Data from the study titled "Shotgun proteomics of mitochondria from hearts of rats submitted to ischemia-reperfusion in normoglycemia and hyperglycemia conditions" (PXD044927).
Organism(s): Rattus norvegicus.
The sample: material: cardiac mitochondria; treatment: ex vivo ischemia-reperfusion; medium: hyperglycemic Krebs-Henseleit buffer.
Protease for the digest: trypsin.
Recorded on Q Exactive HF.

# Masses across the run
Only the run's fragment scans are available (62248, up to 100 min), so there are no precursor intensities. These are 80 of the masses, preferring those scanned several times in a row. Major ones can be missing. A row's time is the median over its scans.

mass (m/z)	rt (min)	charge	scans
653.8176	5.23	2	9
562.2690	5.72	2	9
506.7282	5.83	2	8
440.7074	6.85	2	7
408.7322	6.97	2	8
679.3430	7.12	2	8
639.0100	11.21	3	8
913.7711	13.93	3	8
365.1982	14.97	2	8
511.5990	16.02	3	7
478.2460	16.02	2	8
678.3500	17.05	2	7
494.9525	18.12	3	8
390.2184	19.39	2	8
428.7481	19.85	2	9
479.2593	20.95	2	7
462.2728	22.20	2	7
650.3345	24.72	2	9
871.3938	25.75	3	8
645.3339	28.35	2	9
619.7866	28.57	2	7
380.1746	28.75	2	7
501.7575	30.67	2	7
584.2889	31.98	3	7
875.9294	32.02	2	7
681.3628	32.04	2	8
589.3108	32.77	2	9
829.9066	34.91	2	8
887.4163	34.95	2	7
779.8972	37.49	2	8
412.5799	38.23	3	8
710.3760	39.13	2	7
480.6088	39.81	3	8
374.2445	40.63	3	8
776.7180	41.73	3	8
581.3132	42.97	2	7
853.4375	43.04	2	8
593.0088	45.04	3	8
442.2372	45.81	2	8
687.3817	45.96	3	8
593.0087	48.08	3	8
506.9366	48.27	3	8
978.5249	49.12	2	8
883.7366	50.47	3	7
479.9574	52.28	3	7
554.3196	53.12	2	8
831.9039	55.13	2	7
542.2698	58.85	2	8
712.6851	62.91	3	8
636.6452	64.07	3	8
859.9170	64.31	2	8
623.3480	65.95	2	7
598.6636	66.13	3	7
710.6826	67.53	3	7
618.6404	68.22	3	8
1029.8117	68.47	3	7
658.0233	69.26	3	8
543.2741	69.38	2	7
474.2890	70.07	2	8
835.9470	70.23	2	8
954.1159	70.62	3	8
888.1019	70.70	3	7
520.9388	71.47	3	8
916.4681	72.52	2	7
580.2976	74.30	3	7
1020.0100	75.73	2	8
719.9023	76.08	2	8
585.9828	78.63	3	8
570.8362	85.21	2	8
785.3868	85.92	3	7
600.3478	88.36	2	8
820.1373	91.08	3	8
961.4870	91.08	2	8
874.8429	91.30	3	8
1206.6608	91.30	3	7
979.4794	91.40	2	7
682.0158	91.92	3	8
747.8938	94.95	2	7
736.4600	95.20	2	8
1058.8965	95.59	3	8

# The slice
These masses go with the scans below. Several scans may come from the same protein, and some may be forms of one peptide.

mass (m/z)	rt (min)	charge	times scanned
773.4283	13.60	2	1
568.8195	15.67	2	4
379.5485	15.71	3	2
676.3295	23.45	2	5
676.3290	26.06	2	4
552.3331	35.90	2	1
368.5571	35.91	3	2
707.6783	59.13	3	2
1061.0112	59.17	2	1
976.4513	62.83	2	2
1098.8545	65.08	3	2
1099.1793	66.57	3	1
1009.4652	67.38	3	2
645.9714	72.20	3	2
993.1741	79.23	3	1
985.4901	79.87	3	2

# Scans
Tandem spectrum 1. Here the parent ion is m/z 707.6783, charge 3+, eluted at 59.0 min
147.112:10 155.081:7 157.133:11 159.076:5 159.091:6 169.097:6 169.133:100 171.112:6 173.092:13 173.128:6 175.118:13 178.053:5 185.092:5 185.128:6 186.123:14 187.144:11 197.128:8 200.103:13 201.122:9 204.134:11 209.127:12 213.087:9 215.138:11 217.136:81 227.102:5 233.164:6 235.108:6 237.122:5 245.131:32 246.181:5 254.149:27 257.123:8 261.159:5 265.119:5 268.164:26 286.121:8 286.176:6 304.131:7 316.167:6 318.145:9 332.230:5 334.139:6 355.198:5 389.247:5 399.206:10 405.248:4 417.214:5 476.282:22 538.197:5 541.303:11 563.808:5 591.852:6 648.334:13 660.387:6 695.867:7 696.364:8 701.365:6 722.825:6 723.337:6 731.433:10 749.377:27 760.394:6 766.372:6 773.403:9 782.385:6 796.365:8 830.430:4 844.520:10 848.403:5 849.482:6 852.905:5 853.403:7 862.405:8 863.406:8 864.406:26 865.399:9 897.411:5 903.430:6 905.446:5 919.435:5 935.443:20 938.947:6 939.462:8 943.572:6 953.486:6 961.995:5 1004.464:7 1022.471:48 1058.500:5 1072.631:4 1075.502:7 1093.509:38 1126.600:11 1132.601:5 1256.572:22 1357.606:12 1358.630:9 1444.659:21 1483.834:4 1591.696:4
Top hit: LMATLFSTYASADTGDSGKGK
Posterior probability: 0.99
Lower-ranked matches: nothing close
Protein: Myosin-6 (Myh6, P02563)
Assignments: y1 at 147.11 | internal AT-H2O at 155.08 | internal AS at 159.08 | internal AT at 173.09 | y2-H2O at 186.12 | internal TL-CO at 187.14 | internal TL-H2O at 197.13 | y2 at 204.13 | internal TL at 215.14 | a2 at 217.14 | internal LF-CO at 233.16 | internal FS at 235.11 | internal TY-CO at 237.12 | b2 at 245.13 | internal LF at 261.16 | internal TY at 265.12 | internal ATL-H2O at 268.16 | internal MAT-H2O at 286.12 | internal ATL at 286.18 | internal MAT at 304.13 | b3 at 316.17 | y3 at 332.23 | y4 at 389.25 | b4-H2O at 399.21 | b4 at 417.21 | y5 at 476.28 | y7 at 648.33 | y15++ at 722.83 | y8 at 749.38 | y16++ at 796.37 | y17++ at 852.91 | y17++ 13C at 853.40 | y9 at 864.41 | y18++ at 903.43 | y10 at 935.44 | y19++ at 938.95 | y20++ at 1004.46 | y11 at 1022.47 | y12-H2O at 1075.50 | y12 at 1093.51 | y13 at 1256.57 | y14 at 1357.61 | y15 at 1444.66 | y16 at 1591.70

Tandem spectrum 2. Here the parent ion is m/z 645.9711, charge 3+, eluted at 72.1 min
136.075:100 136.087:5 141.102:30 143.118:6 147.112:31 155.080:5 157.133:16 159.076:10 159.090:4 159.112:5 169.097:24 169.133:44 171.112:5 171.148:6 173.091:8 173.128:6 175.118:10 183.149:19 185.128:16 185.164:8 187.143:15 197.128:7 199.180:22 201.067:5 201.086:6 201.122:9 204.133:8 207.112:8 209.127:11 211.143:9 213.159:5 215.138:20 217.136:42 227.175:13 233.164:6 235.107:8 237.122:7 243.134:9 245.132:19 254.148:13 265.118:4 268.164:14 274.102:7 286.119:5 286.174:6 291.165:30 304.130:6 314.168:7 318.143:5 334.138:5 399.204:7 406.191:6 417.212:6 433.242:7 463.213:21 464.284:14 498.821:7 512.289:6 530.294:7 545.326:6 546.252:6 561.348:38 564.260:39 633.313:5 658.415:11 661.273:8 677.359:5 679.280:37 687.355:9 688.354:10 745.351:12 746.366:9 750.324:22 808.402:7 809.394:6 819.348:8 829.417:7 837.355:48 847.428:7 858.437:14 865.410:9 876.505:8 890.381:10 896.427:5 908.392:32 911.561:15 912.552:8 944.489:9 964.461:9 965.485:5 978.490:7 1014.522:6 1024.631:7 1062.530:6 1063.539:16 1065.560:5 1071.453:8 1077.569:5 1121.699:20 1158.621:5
Relative to scan 1, this peptide measures about 185.12 Da lighter. Recurring here: scan 1's b2, b4, y1 and y2. Shifted by that mass: scan 1's y5 to 291.17 (y3 here), y7 to 463.21 (y5 here), y8 to 564.26 (y6 here), y9 to 679.28 (y7 here), y10 to 750.32 (y8 here).
Top hit: LMATLFSTYASADTGDSGK
Posterior probability: 0.99
Lower-ranked matches: nothing close
Protein: Myosin-6 (Myh6, P02563)
Assignments: imm(Y) at 136.08 | y1 at 147.11 | y2 at 204.13 | a2 at 217.14 | b2 at 245.13 | internal ATL-H2O at 268.16 | internal SAD at 274.10 | internal MAT-H2O at 286.12 | internal ATL at 286.17 | y3 at 291.17 | internal MAT at 304.13 | b4-H2O at 399.20 | y4 at 406.19 | b4 at 417.21 | internal ATLF at 433.24 | y5 at 463.21 | b5-H2O at 512.29 | b5 at 530.29 | y6-H2O at 546.25 | y6 at 564.26 | y7-H2O at 661.27 | y7 at 679.28 | y8 at 750.32 | y9-H2O at 819.35 | y9 at 837.36 | b8-H2O at 847.43 | y10-H2O at 890.38 | y10 at 908.39 | y11 at 1071.45
Likely co-fragmented peptide: VNHALSEGLGVIAC(+125.05)IGEK/3 at m/z 645.67, with y6 at 745.35 | y7 at 858.44 | b10 at 978.49 | y9 at 1014.52 | b11 at 1077.57

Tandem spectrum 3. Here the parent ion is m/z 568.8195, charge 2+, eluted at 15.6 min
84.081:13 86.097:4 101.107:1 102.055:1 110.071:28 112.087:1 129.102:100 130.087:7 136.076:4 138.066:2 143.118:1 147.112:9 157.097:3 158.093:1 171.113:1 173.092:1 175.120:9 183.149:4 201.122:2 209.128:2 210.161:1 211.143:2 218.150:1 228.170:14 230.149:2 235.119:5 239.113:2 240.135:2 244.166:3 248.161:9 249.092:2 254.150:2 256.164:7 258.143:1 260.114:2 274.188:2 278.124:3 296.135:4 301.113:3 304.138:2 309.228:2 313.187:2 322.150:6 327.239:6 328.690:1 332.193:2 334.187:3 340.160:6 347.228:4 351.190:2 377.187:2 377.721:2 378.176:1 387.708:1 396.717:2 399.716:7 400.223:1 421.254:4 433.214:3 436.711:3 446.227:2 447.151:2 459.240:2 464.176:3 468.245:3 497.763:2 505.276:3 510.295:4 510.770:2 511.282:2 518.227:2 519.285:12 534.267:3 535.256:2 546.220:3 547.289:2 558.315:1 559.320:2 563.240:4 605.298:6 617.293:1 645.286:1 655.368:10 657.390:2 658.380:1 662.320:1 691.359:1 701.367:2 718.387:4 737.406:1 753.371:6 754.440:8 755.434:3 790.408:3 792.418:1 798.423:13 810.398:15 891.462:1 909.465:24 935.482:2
Top hit: VKVGNEYVTK
Posterior probability: 0.99
Lower-ranked matches: nothing close
Protein: Myosin-6 (Myh6, P02563) (or a close relative)
Assignments: imm(K-NH3) at 84.08 | imm(K) at 101.11 | imm(E) at 102.06 | y1-H2O at 129.10 | y1-NH3 at 130.09 | imm(Y) at 136.08 | y1 at 147.11 | b2-H2O at 210.16 | b2-NH3 at 211.14 | b2 at 228.17 | y2-H2O at 230.15 | y2 at 248.16 | internal GNE at 301.11 | b3-H2O at 309.23 | b3 at 327.24 | y3 at 347.23 | y6++ at 377.19 | y8-H2O++ at 446.23 | internal GNEY at 464.18 | y4 at 510.30 | y9-NH3++ at 510.77 | y9++ at 519.29 | y6 at 753.37 | b7 at 790.41 | y7 at 810.40 | y8-H2O at 891.46 | y8 at 909.47

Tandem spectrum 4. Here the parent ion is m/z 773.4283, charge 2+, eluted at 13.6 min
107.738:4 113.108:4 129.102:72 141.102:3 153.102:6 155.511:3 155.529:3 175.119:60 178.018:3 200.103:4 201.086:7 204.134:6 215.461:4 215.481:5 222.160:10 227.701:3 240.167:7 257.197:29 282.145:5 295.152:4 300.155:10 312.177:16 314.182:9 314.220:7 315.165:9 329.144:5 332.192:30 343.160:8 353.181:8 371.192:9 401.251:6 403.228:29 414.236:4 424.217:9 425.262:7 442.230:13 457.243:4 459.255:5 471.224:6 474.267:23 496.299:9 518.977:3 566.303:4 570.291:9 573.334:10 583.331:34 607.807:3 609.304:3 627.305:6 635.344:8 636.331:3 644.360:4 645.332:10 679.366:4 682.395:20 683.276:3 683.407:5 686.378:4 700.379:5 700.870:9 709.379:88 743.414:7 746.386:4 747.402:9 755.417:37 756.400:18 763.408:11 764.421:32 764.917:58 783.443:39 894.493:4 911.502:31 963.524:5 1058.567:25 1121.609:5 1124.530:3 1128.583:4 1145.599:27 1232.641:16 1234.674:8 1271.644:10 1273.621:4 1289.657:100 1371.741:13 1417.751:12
Top hit: KKGSSFQTVSALHR
Posterior probability: 0.99
Lower-ranked matches: nothing close
Protein: Myosin-6 (Myh6, P02563) (or a close relative)
Assignments: y1 at 175.12 | b2-NH3 at 240.17 | b2 at 257.20 | y2-NH3 at 295.15 | y2 at 312.18 | b3 at 314.22 | b4 at 401.25 | b8-NH3++ at 424.22 | y3 at 425.26 | y4 at 496.30 | y5-NH3 at 566.30 | y5 at 583.33 | b6 at 635.34 | y12-H2O++ at 636.33 | y12++ at 645.33 | y6 at 682.40 | b13++ at 686.38 | y13-H2O++ at 700.38 | y13-NH3++ at 700.87 | y13++ at 709.38 | b7-NH3 at 746.39 | b7 at 763.41 | precursor-H2O++ at 764.42 | precursor-NH3++ at 764.92 | y7 at 783.44 | y8 at 911.50 | b9 at 963.52 | y9 at 1058.57 | y10-NH3 at 1128.58 | y10 at 1145.60 | y11 at 1232.64 | b12 at 1234.67 | y12-H2O at 1271.64 | y12 at 1289.66 | b13 at 1371.74 | y13 at 1417.75

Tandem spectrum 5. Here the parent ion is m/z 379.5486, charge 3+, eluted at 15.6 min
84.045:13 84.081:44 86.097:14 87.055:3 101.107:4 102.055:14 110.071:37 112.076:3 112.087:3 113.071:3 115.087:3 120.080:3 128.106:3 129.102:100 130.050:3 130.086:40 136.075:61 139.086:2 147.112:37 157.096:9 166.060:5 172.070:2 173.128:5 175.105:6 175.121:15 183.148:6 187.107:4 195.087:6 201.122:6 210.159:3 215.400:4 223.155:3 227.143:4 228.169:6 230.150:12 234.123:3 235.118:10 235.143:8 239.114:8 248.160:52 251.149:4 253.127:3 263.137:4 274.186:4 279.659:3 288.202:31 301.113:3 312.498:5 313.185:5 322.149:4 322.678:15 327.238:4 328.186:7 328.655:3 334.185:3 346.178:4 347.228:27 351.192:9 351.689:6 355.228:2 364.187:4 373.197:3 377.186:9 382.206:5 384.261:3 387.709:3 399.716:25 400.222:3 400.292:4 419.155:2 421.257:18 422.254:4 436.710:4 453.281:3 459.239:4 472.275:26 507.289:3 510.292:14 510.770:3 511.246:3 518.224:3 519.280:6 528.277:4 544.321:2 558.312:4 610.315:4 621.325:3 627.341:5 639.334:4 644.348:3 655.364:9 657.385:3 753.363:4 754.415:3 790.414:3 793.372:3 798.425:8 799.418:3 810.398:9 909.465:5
Same neutral mass as scan 3, in a different charge state and at about the same time. Shared peaks include that scan's b7, y1, y2, y3, y4, y7, y8 and y9++.
Top hit: VKVGNEYVTK
Posterior probability: 0.99
Lower-ranked matches: nothing close
Protein: Myosin-6 (Myh6, P02563) (or a close relative)
Assignments: imm(E-H2O) at 84.05 | imm(K-NH3) at 84.08 | imm(N) at 87.06 | imm(K) at 101.11 | imm(E) at 102.06 | y1-H2O at 129.10 | y1-NH3 at 130.09 | imm(Y) at 136.08 | y1 at 147.11 | b2-H2O at 210.16 | b2 at 228.17 | y2-H2O at 230.15 | y2 at 248.16 | internal GNE at 301.11 | b3 at 327.24 | internal YVT-H2O at 346.18 | y3 at 347.23 | internal YVT at 364.19 | b4 at 384.26 | y4 at 510.29 | y9-NH3++ at 510.77 | y9++ at 519.28 | b6-NH3 at 610.32 | y5-H2O at 621.33 | b6 at 627.34 | y5 at 639.33 | b7 at 790.41 | y7-NH3 at 793.37 | y7 at 810.40 | y8 at 909.47

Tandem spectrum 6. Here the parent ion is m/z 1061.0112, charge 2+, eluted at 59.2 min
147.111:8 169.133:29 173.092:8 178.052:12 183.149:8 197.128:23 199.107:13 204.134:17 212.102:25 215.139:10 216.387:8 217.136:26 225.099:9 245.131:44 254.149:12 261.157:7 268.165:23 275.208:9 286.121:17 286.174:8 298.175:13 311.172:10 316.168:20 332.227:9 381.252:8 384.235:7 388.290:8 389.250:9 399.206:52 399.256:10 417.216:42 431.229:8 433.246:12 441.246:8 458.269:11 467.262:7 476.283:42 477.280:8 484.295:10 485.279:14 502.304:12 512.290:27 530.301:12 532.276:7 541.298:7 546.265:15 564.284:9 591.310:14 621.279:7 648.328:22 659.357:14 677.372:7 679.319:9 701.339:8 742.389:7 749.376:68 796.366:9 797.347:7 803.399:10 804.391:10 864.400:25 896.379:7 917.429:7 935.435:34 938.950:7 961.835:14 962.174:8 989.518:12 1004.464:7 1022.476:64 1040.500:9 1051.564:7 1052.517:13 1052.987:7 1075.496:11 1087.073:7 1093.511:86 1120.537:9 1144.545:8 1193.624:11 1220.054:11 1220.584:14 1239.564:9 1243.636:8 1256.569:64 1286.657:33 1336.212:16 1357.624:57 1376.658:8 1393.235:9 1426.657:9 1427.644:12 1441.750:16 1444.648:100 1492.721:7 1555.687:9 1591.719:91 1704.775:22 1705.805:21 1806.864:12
The same neutral mass as scan 1, in a different charge state and at about the same time. The peaks in common include that scan's y12, y13, y14, y15, y16, y16++, y19++ and y20++.
Top hit: LMATLFSTYASADTGDSGKGK
Posterior probability: 0.99
Lower-ranked matches: nothing close
Protein: Myosin-6 (Myh6, P02563)
Assignments: y1 at 147.11 | internal AT at 173.09 | internal TL-H2O at 197.13 | y2 at 204.13 | internal TL at 215.14 | a2 at 217.14 | b2 at 245.13 | internal LF at 261.16 | internal ATL-H2O at 268.17 | internal ATL at 286.17 | b3 at 316.17 | y3 at 332.23 | y4 at 389.25 | b4-H2O at 399.21 | b4 at 417.22 | internal ATLF at 433.25 | y5-H2O at 458.27 | y5 at 476.28 | a5 at 502.30 | b5-H2O at 512.29 | b5 at 530.30 | y6 at 591.31 | y7 at 648.33 | b6-H2O at 659.36 | b6 at 677.37 | y14++ at 679.32 | y8 at 749.38 | y16++ at 796.37 | y9 at 864.40 | y10-H2O at 917.43 | y10 at 935.44 | y19++ at 938.95 | y20++ at 1004.46 | y11 at 1022.48 | y12-H2O at 1075.50 | y12 at 1093.51 | y13-NH3 at 1239.56 | y13 at 1256.57 | y14 at 1357.62 | y15-H2O at 1426.66 | y15-NH3 at 1427.64 | y15 at 1444.65 | y16 at 1591.72 | y17 at 1704.78

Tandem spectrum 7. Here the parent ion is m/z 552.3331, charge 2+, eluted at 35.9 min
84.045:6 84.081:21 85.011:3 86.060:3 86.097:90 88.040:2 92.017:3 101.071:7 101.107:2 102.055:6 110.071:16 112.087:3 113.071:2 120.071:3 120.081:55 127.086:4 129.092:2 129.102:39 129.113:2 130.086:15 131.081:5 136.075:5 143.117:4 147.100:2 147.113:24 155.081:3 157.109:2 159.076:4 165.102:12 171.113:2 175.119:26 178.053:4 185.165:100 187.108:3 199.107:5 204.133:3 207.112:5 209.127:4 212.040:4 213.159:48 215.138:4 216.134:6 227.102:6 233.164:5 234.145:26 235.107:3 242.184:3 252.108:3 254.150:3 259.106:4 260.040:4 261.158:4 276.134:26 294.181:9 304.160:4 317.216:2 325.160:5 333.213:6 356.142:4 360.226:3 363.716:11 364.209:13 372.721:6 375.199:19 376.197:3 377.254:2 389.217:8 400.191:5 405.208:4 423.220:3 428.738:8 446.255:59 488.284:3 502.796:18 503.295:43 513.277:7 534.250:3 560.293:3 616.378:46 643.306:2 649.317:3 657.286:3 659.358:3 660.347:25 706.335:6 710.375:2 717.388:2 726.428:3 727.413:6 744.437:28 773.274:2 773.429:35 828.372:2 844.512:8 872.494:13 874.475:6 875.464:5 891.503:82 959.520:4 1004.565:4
Top hit: VIFQLKAER
Posterior probability: 0.99
Lower-ranked matches: nothing close
Protein: Myosin-6 (Myh6, P02563) (or a close relative)
Assignments: imm(E-H2O) at 84.05 | imm(K-NH3) at 84.08 | imm(L/I) at 86.10 | imm(Q) at 101.07 | imm(K) at 101.11 | imm(E) at 102.06 | imm(R-NH3) at 112.09 | imm(F) at 120.08 | imm(R) at 129.11 | y1-H2O at 157.11 | y1 at 175.12 | a2 at 185.17 | b2 at 213.16 | internal IF-CO at 233.16 | internal LK at 242.18 | internal IF at 261.16 | internal FQ at 276.13 | y2 at 304.16 | b3 at 360.23 | y6-H2O++ at 363.72 | y6-NH3++ at 364.21 | y6++ at 372.72 | y3 at 375.20 | internal IFQ at 389.22 | y7++ at 446.26 | b4 at 488.28 | y8++ at 502.80 | y4 at 503.30 | y5 at 616.38 | y6-H2O at 726.43 | y6-NH3 at 727.41 | y6 at 744.44 | y7-NH3 at 874.48 | y7 at 891.50

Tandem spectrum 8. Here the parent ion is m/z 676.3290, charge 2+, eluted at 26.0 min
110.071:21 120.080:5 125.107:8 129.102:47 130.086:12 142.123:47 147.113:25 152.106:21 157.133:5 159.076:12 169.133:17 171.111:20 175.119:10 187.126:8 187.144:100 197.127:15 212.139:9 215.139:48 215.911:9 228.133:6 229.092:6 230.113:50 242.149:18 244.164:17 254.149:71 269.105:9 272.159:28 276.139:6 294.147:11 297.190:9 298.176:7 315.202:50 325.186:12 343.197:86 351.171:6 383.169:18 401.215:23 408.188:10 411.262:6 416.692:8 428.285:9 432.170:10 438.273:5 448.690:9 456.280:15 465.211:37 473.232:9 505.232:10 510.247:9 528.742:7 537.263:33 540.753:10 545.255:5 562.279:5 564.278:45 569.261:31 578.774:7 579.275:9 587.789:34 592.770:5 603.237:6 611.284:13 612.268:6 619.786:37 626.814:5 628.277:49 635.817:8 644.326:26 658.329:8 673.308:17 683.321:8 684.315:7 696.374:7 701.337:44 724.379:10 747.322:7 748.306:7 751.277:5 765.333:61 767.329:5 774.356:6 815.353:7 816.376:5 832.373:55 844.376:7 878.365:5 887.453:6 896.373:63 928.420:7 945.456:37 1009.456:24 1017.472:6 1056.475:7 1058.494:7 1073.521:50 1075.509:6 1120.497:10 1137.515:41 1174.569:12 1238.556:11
Top hit: LTGAIMHYGNM(+15.99)K
Posterior probability: 0.99
Lower-ranked matches: nothing close
Protein: Myosin-6 (Myh6, P02563)
Assignments: imm(H) at 110.07 | y1-H2O at 129.10 | y1-NH3 at 130.09 | y1 at 147.11 | internal TG at 159.08 | a2 at 187.14 | b2-H2O at 197.13 | b2 at 215.14 | internal TGA at 230.11 | internal GAI at 242.15 | a3 at 244.16 | b3-H2O at 254.15 | internal MH at 269.11 | b3 at 272.16 | y2-H2O at 276.14 | y2 at 294.15 | a4 at 315.20 | b4-H2O at 325.19 | b4 at 343.20 | y6-CH4SO++ at 351.17 | y6++ at 383.17 | y4-CH4SO at 401.22 | y3 at 408.19 | y7-CH4SO++ at 416.69 | a5 at 428.29 | internal MHY at 432.17 | b5-H2O at 438.27 | y7++ at 448.69 | b5 at 456.28 | y4 at 465.21 | y8-CH4SO++ at 473.23 | y8++ at 505.23 | y10-CH4SO++ at 537.26 | y9++ at 540.75 | internal IMHY at 545.26 | y5-CH4SO at 564.28 | y10++ at 569.26 | y11-CH4SO++ at 587.79 | y11++ at 619.79 | y5 at 628.28 | precursor-CH4SO++ at 644.33 | y6-CH4SO at 701.34 | b7 at 724.38 | y6-NH3 at 748.31 | y6 at 765.33 | y7-CH4SO at 832.37 | y7 at 896.37 | y8-CH4SO at 945.46 | y8 at 1009.46 | y10-CH4SO at 1073.52 | y10-NH3 at 1120.50 | y10 at 1137.52 | y11-CH4SO at 1174.57 | y11 at 1238.56

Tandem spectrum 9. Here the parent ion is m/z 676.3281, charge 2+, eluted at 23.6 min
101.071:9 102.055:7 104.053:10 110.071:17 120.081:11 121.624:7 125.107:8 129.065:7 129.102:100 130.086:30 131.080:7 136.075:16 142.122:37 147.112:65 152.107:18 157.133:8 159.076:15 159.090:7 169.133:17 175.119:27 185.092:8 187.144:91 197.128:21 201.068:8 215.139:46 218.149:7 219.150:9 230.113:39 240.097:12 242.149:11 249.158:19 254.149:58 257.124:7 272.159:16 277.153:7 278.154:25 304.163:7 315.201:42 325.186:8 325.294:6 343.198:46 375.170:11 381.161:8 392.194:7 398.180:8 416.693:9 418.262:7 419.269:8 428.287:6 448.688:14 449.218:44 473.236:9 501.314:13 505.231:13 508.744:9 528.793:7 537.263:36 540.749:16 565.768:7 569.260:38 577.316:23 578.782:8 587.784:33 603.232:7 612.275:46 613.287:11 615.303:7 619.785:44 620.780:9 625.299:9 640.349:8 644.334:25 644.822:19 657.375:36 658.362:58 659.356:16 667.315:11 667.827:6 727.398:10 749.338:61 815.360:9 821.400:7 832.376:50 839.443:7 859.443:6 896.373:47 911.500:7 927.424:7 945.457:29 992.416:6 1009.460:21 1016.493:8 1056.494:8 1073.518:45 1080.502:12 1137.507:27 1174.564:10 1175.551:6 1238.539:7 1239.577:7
Same precursor as scan 8, but 2 min earlier. A modification may sit on another residue here, which would move the fragments between the two sites. The peaks in common include that scan's y7, y7++, y8, y8++, y9++, y10, y10++ and y11++.
Top hit: LTGAIM(+15.99)HYGNMK
Posterior probability: 0.99
Lower-ranked matches: nothing close
Protein: Myosin-6 (Myh6, P02563)
Assignments: internal GA-CO at 101.07 | imm(M) at 104.05 | imm(H) at 110.07 | internal GA at 129.07 | y1-H2O at 129.10 | y1-NH3 at 130.09 | internal TG-CO at 131.08 | imm(Y) at 136.08 | y1 at 147.11 | internal TG at 159.08 | a2 at 187.14 | b2-H2O at 197.13 | b2 at 215.14 | internal TGA at 230.11 | internal GAI at 242.15 | b3-H2O at 254.15 | b3 at 272.16 | y2 at 278.15 | a4 at 315.20 | b4-H2O at 325.19 | b4 at 343.20 | y6++ at 375.17 | y3 at 392.19 | y7-CH4SO++ at 416.69 | y7++ at 448.69 | y4 at 449.22 | y8-CH4SO++ at 473.24 | y8++ at 505.23 | y10-CH4SO++ at 537.26 | y9++ at 540.75 | y10++ at 569.26 | y11-CH4SO++ at 587.78 | y5 at 612.28 | y11++ at 619.79 | precursor-H2O++ at 667.32 | y6 at 749.34 | y7-CH4SO at 832.38 | b8-CH4SO at 839.44 | y7 at 896.37 | y8-CH4SO at 945.46 | y8-NH3 at 992.42 | y8 at 1009.46 | y9-CH4SO at 1016.49 | b10-H2O at 1056.49 | y10-CH4SO at 1073.52 | y9 at 1080.50 | y10 at 1137.51 | y11-CH4SO at 1174.56

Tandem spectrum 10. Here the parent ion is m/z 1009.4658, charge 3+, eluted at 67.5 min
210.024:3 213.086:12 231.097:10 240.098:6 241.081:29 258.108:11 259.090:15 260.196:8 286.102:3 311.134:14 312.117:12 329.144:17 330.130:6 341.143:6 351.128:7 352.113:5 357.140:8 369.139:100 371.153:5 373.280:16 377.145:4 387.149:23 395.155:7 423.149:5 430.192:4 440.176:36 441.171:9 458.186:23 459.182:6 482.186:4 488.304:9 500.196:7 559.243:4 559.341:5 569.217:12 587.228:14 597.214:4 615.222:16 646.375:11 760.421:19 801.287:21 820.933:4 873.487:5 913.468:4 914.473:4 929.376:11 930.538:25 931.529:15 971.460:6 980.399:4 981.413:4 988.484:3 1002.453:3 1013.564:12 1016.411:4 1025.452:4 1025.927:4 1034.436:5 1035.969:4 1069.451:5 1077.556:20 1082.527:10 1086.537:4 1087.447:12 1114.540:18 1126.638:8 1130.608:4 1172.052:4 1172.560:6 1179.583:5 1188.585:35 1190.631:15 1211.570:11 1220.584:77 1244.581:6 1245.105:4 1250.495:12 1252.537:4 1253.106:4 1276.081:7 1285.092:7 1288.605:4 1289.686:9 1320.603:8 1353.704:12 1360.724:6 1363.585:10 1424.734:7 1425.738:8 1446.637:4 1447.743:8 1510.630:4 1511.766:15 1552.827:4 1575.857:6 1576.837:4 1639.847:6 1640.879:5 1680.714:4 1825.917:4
Top hit: EEQAEPDGTEDADKSAYLM(+15.99)GLNSADLLK
Posterior probability: 0.99
Lower-ranked matches: nothing close
Protein: Myosin-6 (Myh6, P02563)
Assignments: internal PD at 213.09 | a2 at 231.10 | internal EQ-H2O at 240.10 | b2-H2O at 241.08 | internal EQ at 258.11 | b2 at 259.09 | y2 at 260.20 | internal EQA-H2O at 311.13 | internal EQA at 329.14 | b3-H2O at 369.14 | internal PDGT at 371.15 | y3 at 373.28 | b3 at 387.15 | a4 at 430.19 | b4-H2O at 440.18 | b4 at 458.19 | y4 at 488.30 | internal PDGTE at 500.20 | y5 at 559.34 | b5-H2O at 569.22 | b5 at 587.23 | internal PDGTED at 615.22 | y6 at 646.38 | y7 at 760.42 | y8 at 873.49 | y17++ at 913.47 | y10-CH4SO at 1013.56 | y10 at 1077.56 | y21++ at 1114.54 | y11-CH4SO at 1126.64 | y22++ at 1172.05 | y22++ 13C at 1172.56 | y11 at 1190.63 | y23-H2O++ at 1211.57 | y23++ at 1220.58 | y24-H2O++ at 1276.08 | y24++ at 1285.09 | y25++ at 1320.60 | y12 at 1353.70 | y13 at 1424.73 | y13 13C at 1425.74 | y14 at 1511.77 | y15-CH4SO at 1575.86 | y15 at 1639.85 | y17 at 1825.92

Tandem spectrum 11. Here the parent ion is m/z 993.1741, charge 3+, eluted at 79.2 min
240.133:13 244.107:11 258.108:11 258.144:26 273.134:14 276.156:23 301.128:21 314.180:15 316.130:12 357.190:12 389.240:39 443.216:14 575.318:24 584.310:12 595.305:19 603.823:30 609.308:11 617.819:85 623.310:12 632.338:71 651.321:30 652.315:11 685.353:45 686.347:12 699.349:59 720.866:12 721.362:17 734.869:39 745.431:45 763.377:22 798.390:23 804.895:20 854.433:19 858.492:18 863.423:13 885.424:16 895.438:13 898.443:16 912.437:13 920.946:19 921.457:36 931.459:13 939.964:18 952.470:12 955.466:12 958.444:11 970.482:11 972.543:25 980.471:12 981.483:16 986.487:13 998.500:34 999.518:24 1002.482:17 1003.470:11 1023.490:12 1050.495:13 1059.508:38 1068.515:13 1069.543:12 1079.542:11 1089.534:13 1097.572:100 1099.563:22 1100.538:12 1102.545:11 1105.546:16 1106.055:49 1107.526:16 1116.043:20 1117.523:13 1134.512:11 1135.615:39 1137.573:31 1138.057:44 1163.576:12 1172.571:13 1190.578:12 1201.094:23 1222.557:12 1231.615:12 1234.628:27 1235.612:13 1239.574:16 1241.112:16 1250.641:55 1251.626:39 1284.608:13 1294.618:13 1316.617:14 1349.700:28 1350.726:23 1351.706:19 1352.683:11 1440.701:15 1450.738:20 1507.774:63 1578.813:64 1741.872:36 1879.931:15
Top hit: GKQEAHFSLVHYAGTVDYNILGWLEK as its M+2 isotope
Posterior probability: 0.99
Lower-ranked matches: nothing close
Protein: Myosin-6 (Myh6, P02563)
Assignments: internal GW at 244.11 | internal QE at 258.11 | y2-H2O at 258.14 | internal HY-CO at 273.13 | y2 at 276.16 | internal HY at 301.13 | b3 at 314.18 | internal LGW at 357.19 | y3 at 389.24 | b4 at 443.22 | y4 at 575.32 | b11-NH3++ at 609.31 | b11++ at 617.82 | y5 at 632.34 | b6 at 651.32 | b12++ at 699.35 | b13++ at 734.87 | y6 at 745.43 | b14++ at 763.38 | b7 at 798.39 | b15-H2O++ at 804.90 | b16-H2O++ at 854.43 | y7 at 858.49 | b16++ at 863.42 | b8 at 885.42 | b17-NH3++ at 912.44 | b17++ at 920.95 | y16-NH3++ at 931.46 | y16++ at 939.96 | y8 at 972.54 | b9-NH3 at 981.48 | precursor-H2O+++ at 986.49 | b9 at 998.50 | b18++ at 1002.48 | b19-H2O++ at 1050.50 | b19++ at 1059.51 | b10-H2O at 1079.54 | b10 at 1097.57 | b20-NH3++ at 1107.53 | b20++ at 1116.04 | y9 at 1135.62 | b21-H2O++ at 1163.58 | b21++ at 1172.57 | b22++ at 1201.09 | y21++ at 1231.62 | b11 at 1234.63 | y10 at 1250.64 | y11 at 1349.70 | y12 at 1450.74 | y13 at 1507.77 | y14 at 1578.81 | y15 at 1741.87

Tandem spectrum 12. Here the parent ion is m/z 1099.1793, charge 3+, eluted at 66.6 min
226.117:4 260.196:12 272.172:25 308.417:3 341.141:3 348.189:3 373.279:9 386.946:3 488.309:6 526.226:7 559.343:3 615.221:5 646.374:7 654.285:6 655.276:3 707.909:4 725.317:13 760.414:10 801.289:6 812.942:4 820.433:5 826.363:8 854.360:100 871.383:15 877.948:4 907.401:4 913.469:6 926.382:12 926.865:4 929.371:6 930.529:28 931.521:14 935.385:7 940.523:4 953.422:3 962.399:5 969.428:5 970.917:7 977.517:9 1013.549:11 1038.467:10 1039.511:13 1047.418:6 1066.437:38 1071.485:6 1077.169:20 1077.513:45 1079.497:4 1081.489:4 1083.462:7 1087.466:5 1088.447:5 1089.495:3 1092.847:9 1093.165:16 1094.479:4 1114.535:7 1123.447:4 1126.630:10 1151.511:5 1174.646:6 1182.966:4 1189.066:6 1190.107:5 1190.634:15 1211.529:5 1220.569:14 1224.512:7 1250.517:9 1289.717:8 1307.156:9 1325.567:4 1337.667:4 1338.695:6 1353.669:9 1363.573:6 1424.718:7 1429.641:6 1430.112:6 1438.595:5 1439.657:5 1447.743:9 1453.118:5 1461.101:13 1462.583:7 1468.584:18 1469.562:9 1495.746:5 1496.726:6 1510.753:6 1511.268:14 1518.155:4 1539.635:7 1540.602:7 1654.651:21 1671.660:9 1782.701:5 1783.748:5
Top hit: QREEQAEPDGTEDADKSAYLMGLNSADLLK as its M+1 isotope
Posterior probability: 0.25
Lower-ranked matches: other, 0.75
Protein: Myosin-6 (Myh6, P02563), if the peptide is right
Assignments: y2 at 260.20 | internal AYL at 348.19 | y3 at 373.28 | y4 at 488.31 | b4-NH3 at 526.23 | y5 at 559.34 | internal PDGTED at 615.22 | y6 at 646.37 | b5-NH3 at 654.29 | b6-NH3 at 725.32 | y7 at 760.41 | b7-NH3 at 854.36 | b7 at 871.38 | y9 at 930.53 | b17-NH3++ at 935.39 | b18-NH3++ at 970.92 | b9-NH3 at 1066.44 | b9 at 1083.46 | precursor-H2O+++ at 1092.85 | precursor-NH3+++ at 1093.17 | b10-NH3 at 1123.45 | y11 at 1174.65 | b22++ at 1211.53 | b11-NH3 at 1224.51 | b27-NH3++ at 1453.12 | b13-NH3 at 1468.58 | b28++ at 1518.16 | b14-NH3 at 1539.64 | b15-NH3 at 1654.65 | b15 at 1671.66

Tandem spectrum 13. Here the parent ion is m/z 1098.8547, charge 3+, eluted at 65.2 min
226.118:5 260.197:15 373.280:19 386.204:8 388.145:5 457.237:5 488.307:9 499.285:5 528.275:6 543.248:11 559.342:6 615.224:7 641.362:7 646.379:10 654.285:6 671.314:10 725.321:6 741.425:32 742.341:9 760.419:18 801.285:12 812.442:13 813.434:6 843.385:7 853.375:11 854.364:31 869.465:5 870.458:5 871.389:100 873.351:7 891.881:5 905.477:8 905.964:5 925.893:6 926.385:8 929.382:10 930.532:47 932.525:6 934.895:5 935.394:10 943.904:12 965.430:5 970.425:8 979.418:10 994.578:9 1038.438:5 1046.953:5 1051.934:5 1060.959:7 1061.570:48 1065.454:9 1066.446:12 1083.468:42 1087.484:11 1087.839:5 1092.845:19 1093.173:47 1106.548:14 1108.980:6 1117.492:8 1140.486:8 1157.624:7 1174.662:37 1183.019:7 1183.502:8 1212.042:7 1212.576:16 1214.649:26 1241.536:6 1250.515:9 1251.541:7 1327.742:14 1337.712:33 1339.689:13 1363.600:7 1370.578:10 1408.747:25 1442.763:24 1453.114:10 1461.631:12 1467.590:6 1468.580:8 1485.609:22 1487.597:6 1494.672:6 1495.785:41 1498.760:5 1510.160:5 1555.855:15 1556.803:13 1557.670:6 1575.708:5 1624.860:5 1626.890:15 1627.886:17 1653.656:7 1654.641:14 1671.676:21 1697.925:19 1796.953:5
Compared with scan 10, this peptide measures about 268.17 Da heavier. The peaks in common include scan 10's y2, y3, y4, y5, y6 and y7.
Top hit: QREEQAEPDGTEDADKSAYLMGLNSADLLK
Posterior probability: 0.99
Lower-ranked matches: nothing close
Protein: Myosin-6 (Myh6, P02563)
Assignments: y2 at 260.20 | y3 at 373.28 | internal LNSA at 386.20 | internal NSAD at 388.15 | y4 at 488.31 | b4 at 543.25 | y5 at 559.34 | internal PDGTED at 615.22 | y6 at 646.38 | b5-NH3 at 654.29 | b5 at 671.31 | b6-NH3 at 725.32 | b6 at 742.34 | y7 at 760.42 | y15++ at 812.44 | b7-H2O at 853.38 | b7-NH3 at 854.36 | b7 at 871.39 | b16-NH3++ at 891.88 | y17++ at 905.48 | y9 at 930.53 | b17-H2O++ at 934.90 | b17-NH3++ at 935.39 | b17++ at 943.90 | b18-H2O++ at 970.43 | b18++ at 979.42 | b19-H2O++ at 1051.93 | b19++ at 1060.96 | y10 at 1061.57 | b9-H2O at 1065.45 | b9-NH3 at 1066.45 | b9 at 1083.47 | precursor-H2O+++ at 1092.85 | precursor-NH3+++ at 1093.17 | y21++ at 1106.55 | b20-NH3++ at 1108.98 | b20++ at 1117.49 | b10 at 1140.49 | y11-NH3 at 1157.62 | y11 at 1174.66 | b21++ at 1183.02 | y23++ at 1212.58 | b11 at 1241.54 | y12 at 1337.71 | b12 at 1370.58 | y13 at 1408.75 | b27-NH3++ at 1453.11 | b27++ at 1461.63 | b13-H2O at 1467.59 | b13-NH3 at 1468.58 | b13 at 1485.61 | y14 at 1495.79 | b15-H2O at 1653.66 | b15-NH3 at 1654.64 | b15 at 1671.68

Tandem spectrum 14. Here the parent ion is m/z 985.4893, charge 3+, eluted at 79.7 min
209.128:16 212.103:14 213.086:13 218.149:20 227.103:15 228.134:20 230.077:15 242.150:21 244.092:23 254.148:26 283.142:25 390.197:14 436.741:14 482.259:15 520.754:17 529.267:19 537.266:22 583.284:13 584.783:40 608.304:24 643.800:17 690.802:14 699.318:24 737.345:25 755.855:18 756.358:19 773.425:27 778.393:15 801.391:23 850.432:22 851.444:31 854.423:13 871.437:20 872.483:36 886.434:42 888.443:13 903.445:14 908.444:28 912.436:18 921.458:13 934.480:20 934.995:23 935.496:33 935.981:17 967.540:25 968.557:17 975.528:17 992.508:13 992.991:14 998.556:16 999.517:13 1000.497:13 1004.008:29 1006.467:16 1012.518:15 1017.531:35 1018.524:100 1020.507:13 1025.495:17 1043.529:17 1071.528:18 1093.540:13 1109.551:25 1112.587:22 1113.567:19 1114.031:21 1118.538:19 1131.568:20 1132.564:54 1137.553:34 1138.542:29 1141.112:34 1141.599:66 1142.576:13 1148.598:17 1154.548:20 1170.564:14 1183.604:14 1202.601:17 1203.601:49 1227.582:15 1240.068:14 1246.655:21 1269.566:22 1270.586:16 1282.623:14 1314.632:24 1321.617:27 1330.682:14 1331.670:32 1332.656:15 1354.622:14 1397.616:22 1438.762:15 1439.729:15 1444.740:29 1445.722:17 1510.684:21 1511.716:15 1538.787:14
Top hit: DNPNANKGTLEDQIIQANPALEAFGN(+0.98)AK
Posterior probability: 0.98
Lower-ranked matches: nothing close
Protein: Myosin-6 (Myh6, P02563)
Assignments: y2 at 218.15 | b2 at 230.08 | internal GN(+0.98)A at 244.09 | internal PNA at 283.14 | y4 at 390.20 | internal PALEA at 482.26 | y5 at 537.27 | y6 at 608.30 | b13-NH3++ at 690.80 | b13++ at 699.32 | y7 at 737.35 | b14++ at 755.86 | b14++ 13C at 756.36 | y8 at 850.43 | y9-H2O at 903.45 | y9 at 921.46 | y10-H2O at 1000.50 | y10 at 1018.52 | b10 at 1025.50 | b21++ at 1109.55 | y11 at 1132.56 | b11 at 1154.55 | y12 at 1203.60 | b12 at 1269.57 | y13-NH3 at 1314.63 | y13 at 1331.67 | b13 at 1397.62 | y14 at 1444.74

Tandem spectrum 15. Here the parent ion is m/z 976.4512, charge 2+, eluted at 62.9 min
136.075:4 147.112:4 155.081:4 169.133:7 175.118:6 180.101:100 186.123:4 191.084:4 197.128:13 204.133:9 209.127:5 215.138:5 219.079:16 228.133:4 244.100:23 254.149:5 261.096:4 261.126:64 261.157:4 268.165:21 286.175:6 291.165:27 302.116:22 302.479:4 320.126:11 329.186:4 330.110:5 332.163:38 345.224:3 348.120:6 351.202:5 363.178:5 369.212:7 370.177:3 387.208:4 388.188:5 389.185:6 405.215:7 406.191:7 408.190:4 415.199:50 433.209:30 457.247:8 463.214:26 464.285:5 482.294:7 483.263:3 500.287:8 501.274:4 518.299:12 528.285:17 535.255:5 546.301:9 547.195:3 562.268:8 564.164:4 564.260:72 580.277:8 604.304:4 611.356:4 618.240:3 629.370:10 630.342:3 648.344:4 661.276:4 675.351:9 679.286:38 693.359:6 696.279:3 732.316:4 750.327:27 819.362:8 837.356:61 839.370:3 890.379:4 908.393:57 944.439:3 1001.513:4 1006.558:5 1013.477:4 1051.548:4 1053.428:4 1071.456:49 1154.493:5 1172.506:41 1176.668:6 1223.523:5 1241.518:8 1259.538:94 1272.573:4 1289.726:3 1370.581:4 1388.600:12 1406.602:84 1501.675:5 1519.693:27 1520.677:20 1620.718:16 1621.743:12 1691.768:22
Against scan 2, the neutral mass is about 16.00 Da heavier. Recurring here: scan 2's y4, y5, y6, y7, y8, y9, y10 and y11. Shifted by that mass: scan 2's b2 to 261.13, b4 to 433.21, b5 to 546.30.
Top hit: LM(+15.99)ATLFSTYASADTGDSGK
Posterior probability: 0.99
Lower-ranked matches: nothing close
Protein: Myosin-6 (Myh6, P02563)
Assignments: imm(Y) at 136.08 | y1 at 147.11 | y2-H2O at 186.12 | internal M(+15.99)A-CO at 191.08 | b2-CH4SO at 197.13 | y2 at 204.13 | internal TL at 215.14 | internal M(+15.99)A at 219.08 | b2 at 261.13 | internal LF at 261.16 | b3-CH4SO at 268.17 | internal ATL at 286.18 | y3 at 291.17 | internal M(+15.99)AT-H2O at 302.12 | internal M(+15.99)AT at 320.13 | b3 at 332.16 | b4-CH4SO at 369.21 | a4 at 405.22 | y4 at 406.19 | b4-H2O at 415.20 | b4 at 433.21 | y5 at 463.21 | b5-CH4SO at 482.29 | a5 at 518.30 | b5-H2O at 528.29 | b5 at 546.30 | y6 at 564.26 | y7-H2O at 661.28 | b6-H2O at 675.35 | y7 at 679.29 | b6 at 693.36 | y8-H2O at 732.32 | y8 at 750.33 | y9 at 837.36 | y10-H2O at 890.38 | y10 at 908.39 | b10-CH4SO at 1051.55 | y11 at 1071.46 | y12-H2O at 1154.49 | y12 at 1172.51 | y13-H2O at 1241.52 | y13 at 1259.54 | y14-H2O at 1388.60 | y14 at 1406.60 | y15-H2O at 1501.68 | y15 at 1519.69 | y16 at 1620.72 | y17 at 1691.77

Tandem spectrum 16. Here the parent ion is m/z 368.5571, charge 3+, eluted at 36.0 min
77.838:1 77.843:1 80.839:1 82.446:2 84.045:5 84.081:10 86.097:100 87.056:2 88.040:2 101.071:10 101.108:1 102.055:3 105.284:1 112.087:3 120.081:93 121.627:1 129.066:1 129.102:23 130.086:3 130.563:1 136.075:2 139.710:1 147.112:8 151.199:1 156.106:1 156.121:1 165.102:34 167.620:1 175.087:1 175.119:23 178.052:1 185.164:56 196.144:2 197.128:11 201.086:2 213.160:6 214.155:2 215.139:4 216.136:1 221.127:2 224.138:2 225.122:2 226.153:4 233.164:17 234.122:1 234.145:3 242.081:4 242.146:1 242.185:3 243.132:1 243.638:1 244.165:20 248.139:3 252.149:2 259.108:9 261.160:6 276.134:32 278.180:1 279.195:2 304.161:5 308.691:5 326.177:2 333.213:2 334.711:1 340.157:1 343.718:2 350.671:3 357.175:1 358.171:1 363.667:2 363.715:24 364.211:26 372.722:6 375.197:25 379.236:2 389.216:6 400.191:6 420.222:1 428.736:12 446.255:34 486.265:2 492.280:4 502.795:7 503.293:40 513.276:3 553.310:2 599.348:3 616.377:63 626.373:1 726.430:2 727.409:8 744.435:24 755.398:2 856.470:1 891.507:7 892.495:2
Same neutral mass as scan 7, in a different charge state and at about the same time. Recurring here: that scan's y3, y4, y5, y6, y6++, y7, y7++ and y8++.
Top hit: VIFQLKAER
Posterior probability: 0.99
Lower-ranked matches: nothing close
Protein: Myosin-6 (Myh6, P02563) (or a close relative)
Assignments: imm(E-H2O) at 84.05 | imm(K-NH3) at 84.08 | imm(L/I) at 86.10 | imm(Q) at 101.07 | imm(K) at 101.11 | imm(E) at 102.06 | imm(R-NH3) at 112.09 | imm(F) at 120.08 | y1 at 175.12 | a2 at 185.16 | internal AE at 201.09 | b2 at 213.16 | internal IF-CO at 233.16 | internal LK at 242.19 | y4-NH3++ at 243.64 | internal FQ-CO at 248.14 | y4++ at 252.15 | internal IF at 261.16 | internal FQ at 276.13 | y2 at 304.16 | y5++ at 308.69 | y3-NH3 at 358.17 | y6-H2O++ at 363.72 | y6-NH3++ at 364.21 | y6++ at 372.72 | y3 at 375.20 | internal IFQ at 389.22 | y7++ at 446.26 | y4-NH3 at 486.27 | y8++ at 502.80 | y4 at 503.29 | y5-NH3 at 599.35 | y5 at 616.38 | y6-H2O at 726.43 | y6-NH3 at 727.41 | y6 at 744.44 | y7 at 891.51

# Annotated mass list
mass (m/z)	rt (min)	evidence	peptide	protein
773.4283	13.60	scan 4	KKGSSFQTVSALHR	Myh6 (or a close relative)
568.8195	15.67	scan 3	VKVGNEYVTK	Myh6 (or a close relative)
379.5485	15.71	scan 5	VKVGNEYVTK	Myh6 (or a close relative)
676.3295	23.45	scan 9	LTGAIM(+15.99)HYGNMK	Myh6
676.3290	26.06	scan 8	LTGAIMHYGNM(+15.99)K	Myh6
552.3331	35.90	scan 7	VIFQLKAER	Myh6 (or a close relative)
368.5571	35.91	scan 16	VIFQLKAER	Myh6 (or a close relative)
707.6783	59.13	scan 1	LMATLFSTYASADTGDSGKGK	Myh6
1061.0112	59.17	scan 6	LMATLFSTYASADTGDSGKGK	Myh6
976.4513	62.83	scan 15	LM(+15.99)ATLFSTYASADTGDSGK	Myh6
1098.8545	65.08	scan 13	QREEQAEPDGTEDADKSAYLMGLNSADLLK	Myh6
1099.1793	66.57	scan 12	QREEQAEPDGTEDADKSAYLMGLNSADLLK as its M+1 isotope (only a guess)	Myh6, if the peptide is right
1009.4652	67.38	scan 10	EEQAEPDGTEDADKSAYLM(+15.99)GLNSADLLK	Myh6
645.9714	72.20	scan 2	LMATLFSTYASADTGDSGK	Myh6
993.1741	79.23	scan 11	GKQEAHFSLVHYAGTVDYNILGWLEK as its M+2 isotope	Myh6
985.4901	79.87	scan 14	DNPNANKGTLEDQIIQANPALEAFGN(+0.98)AK	Myh6

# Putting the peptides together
- Scans 1, 2, 3, 4, 5, 6, 7, 8, 9, 10, 11, 13, 14, 15 and 16: 10 peptides of Myosin-6 (Myh6, P02563). These scans cover residues 207-234, 273-281, 352-363, 368-397, 404-413, 571-596, 616-636 and 640-653 of its 1938 residues. 3 of the peptides could also come from a close relative. Scan 12 may belong here too.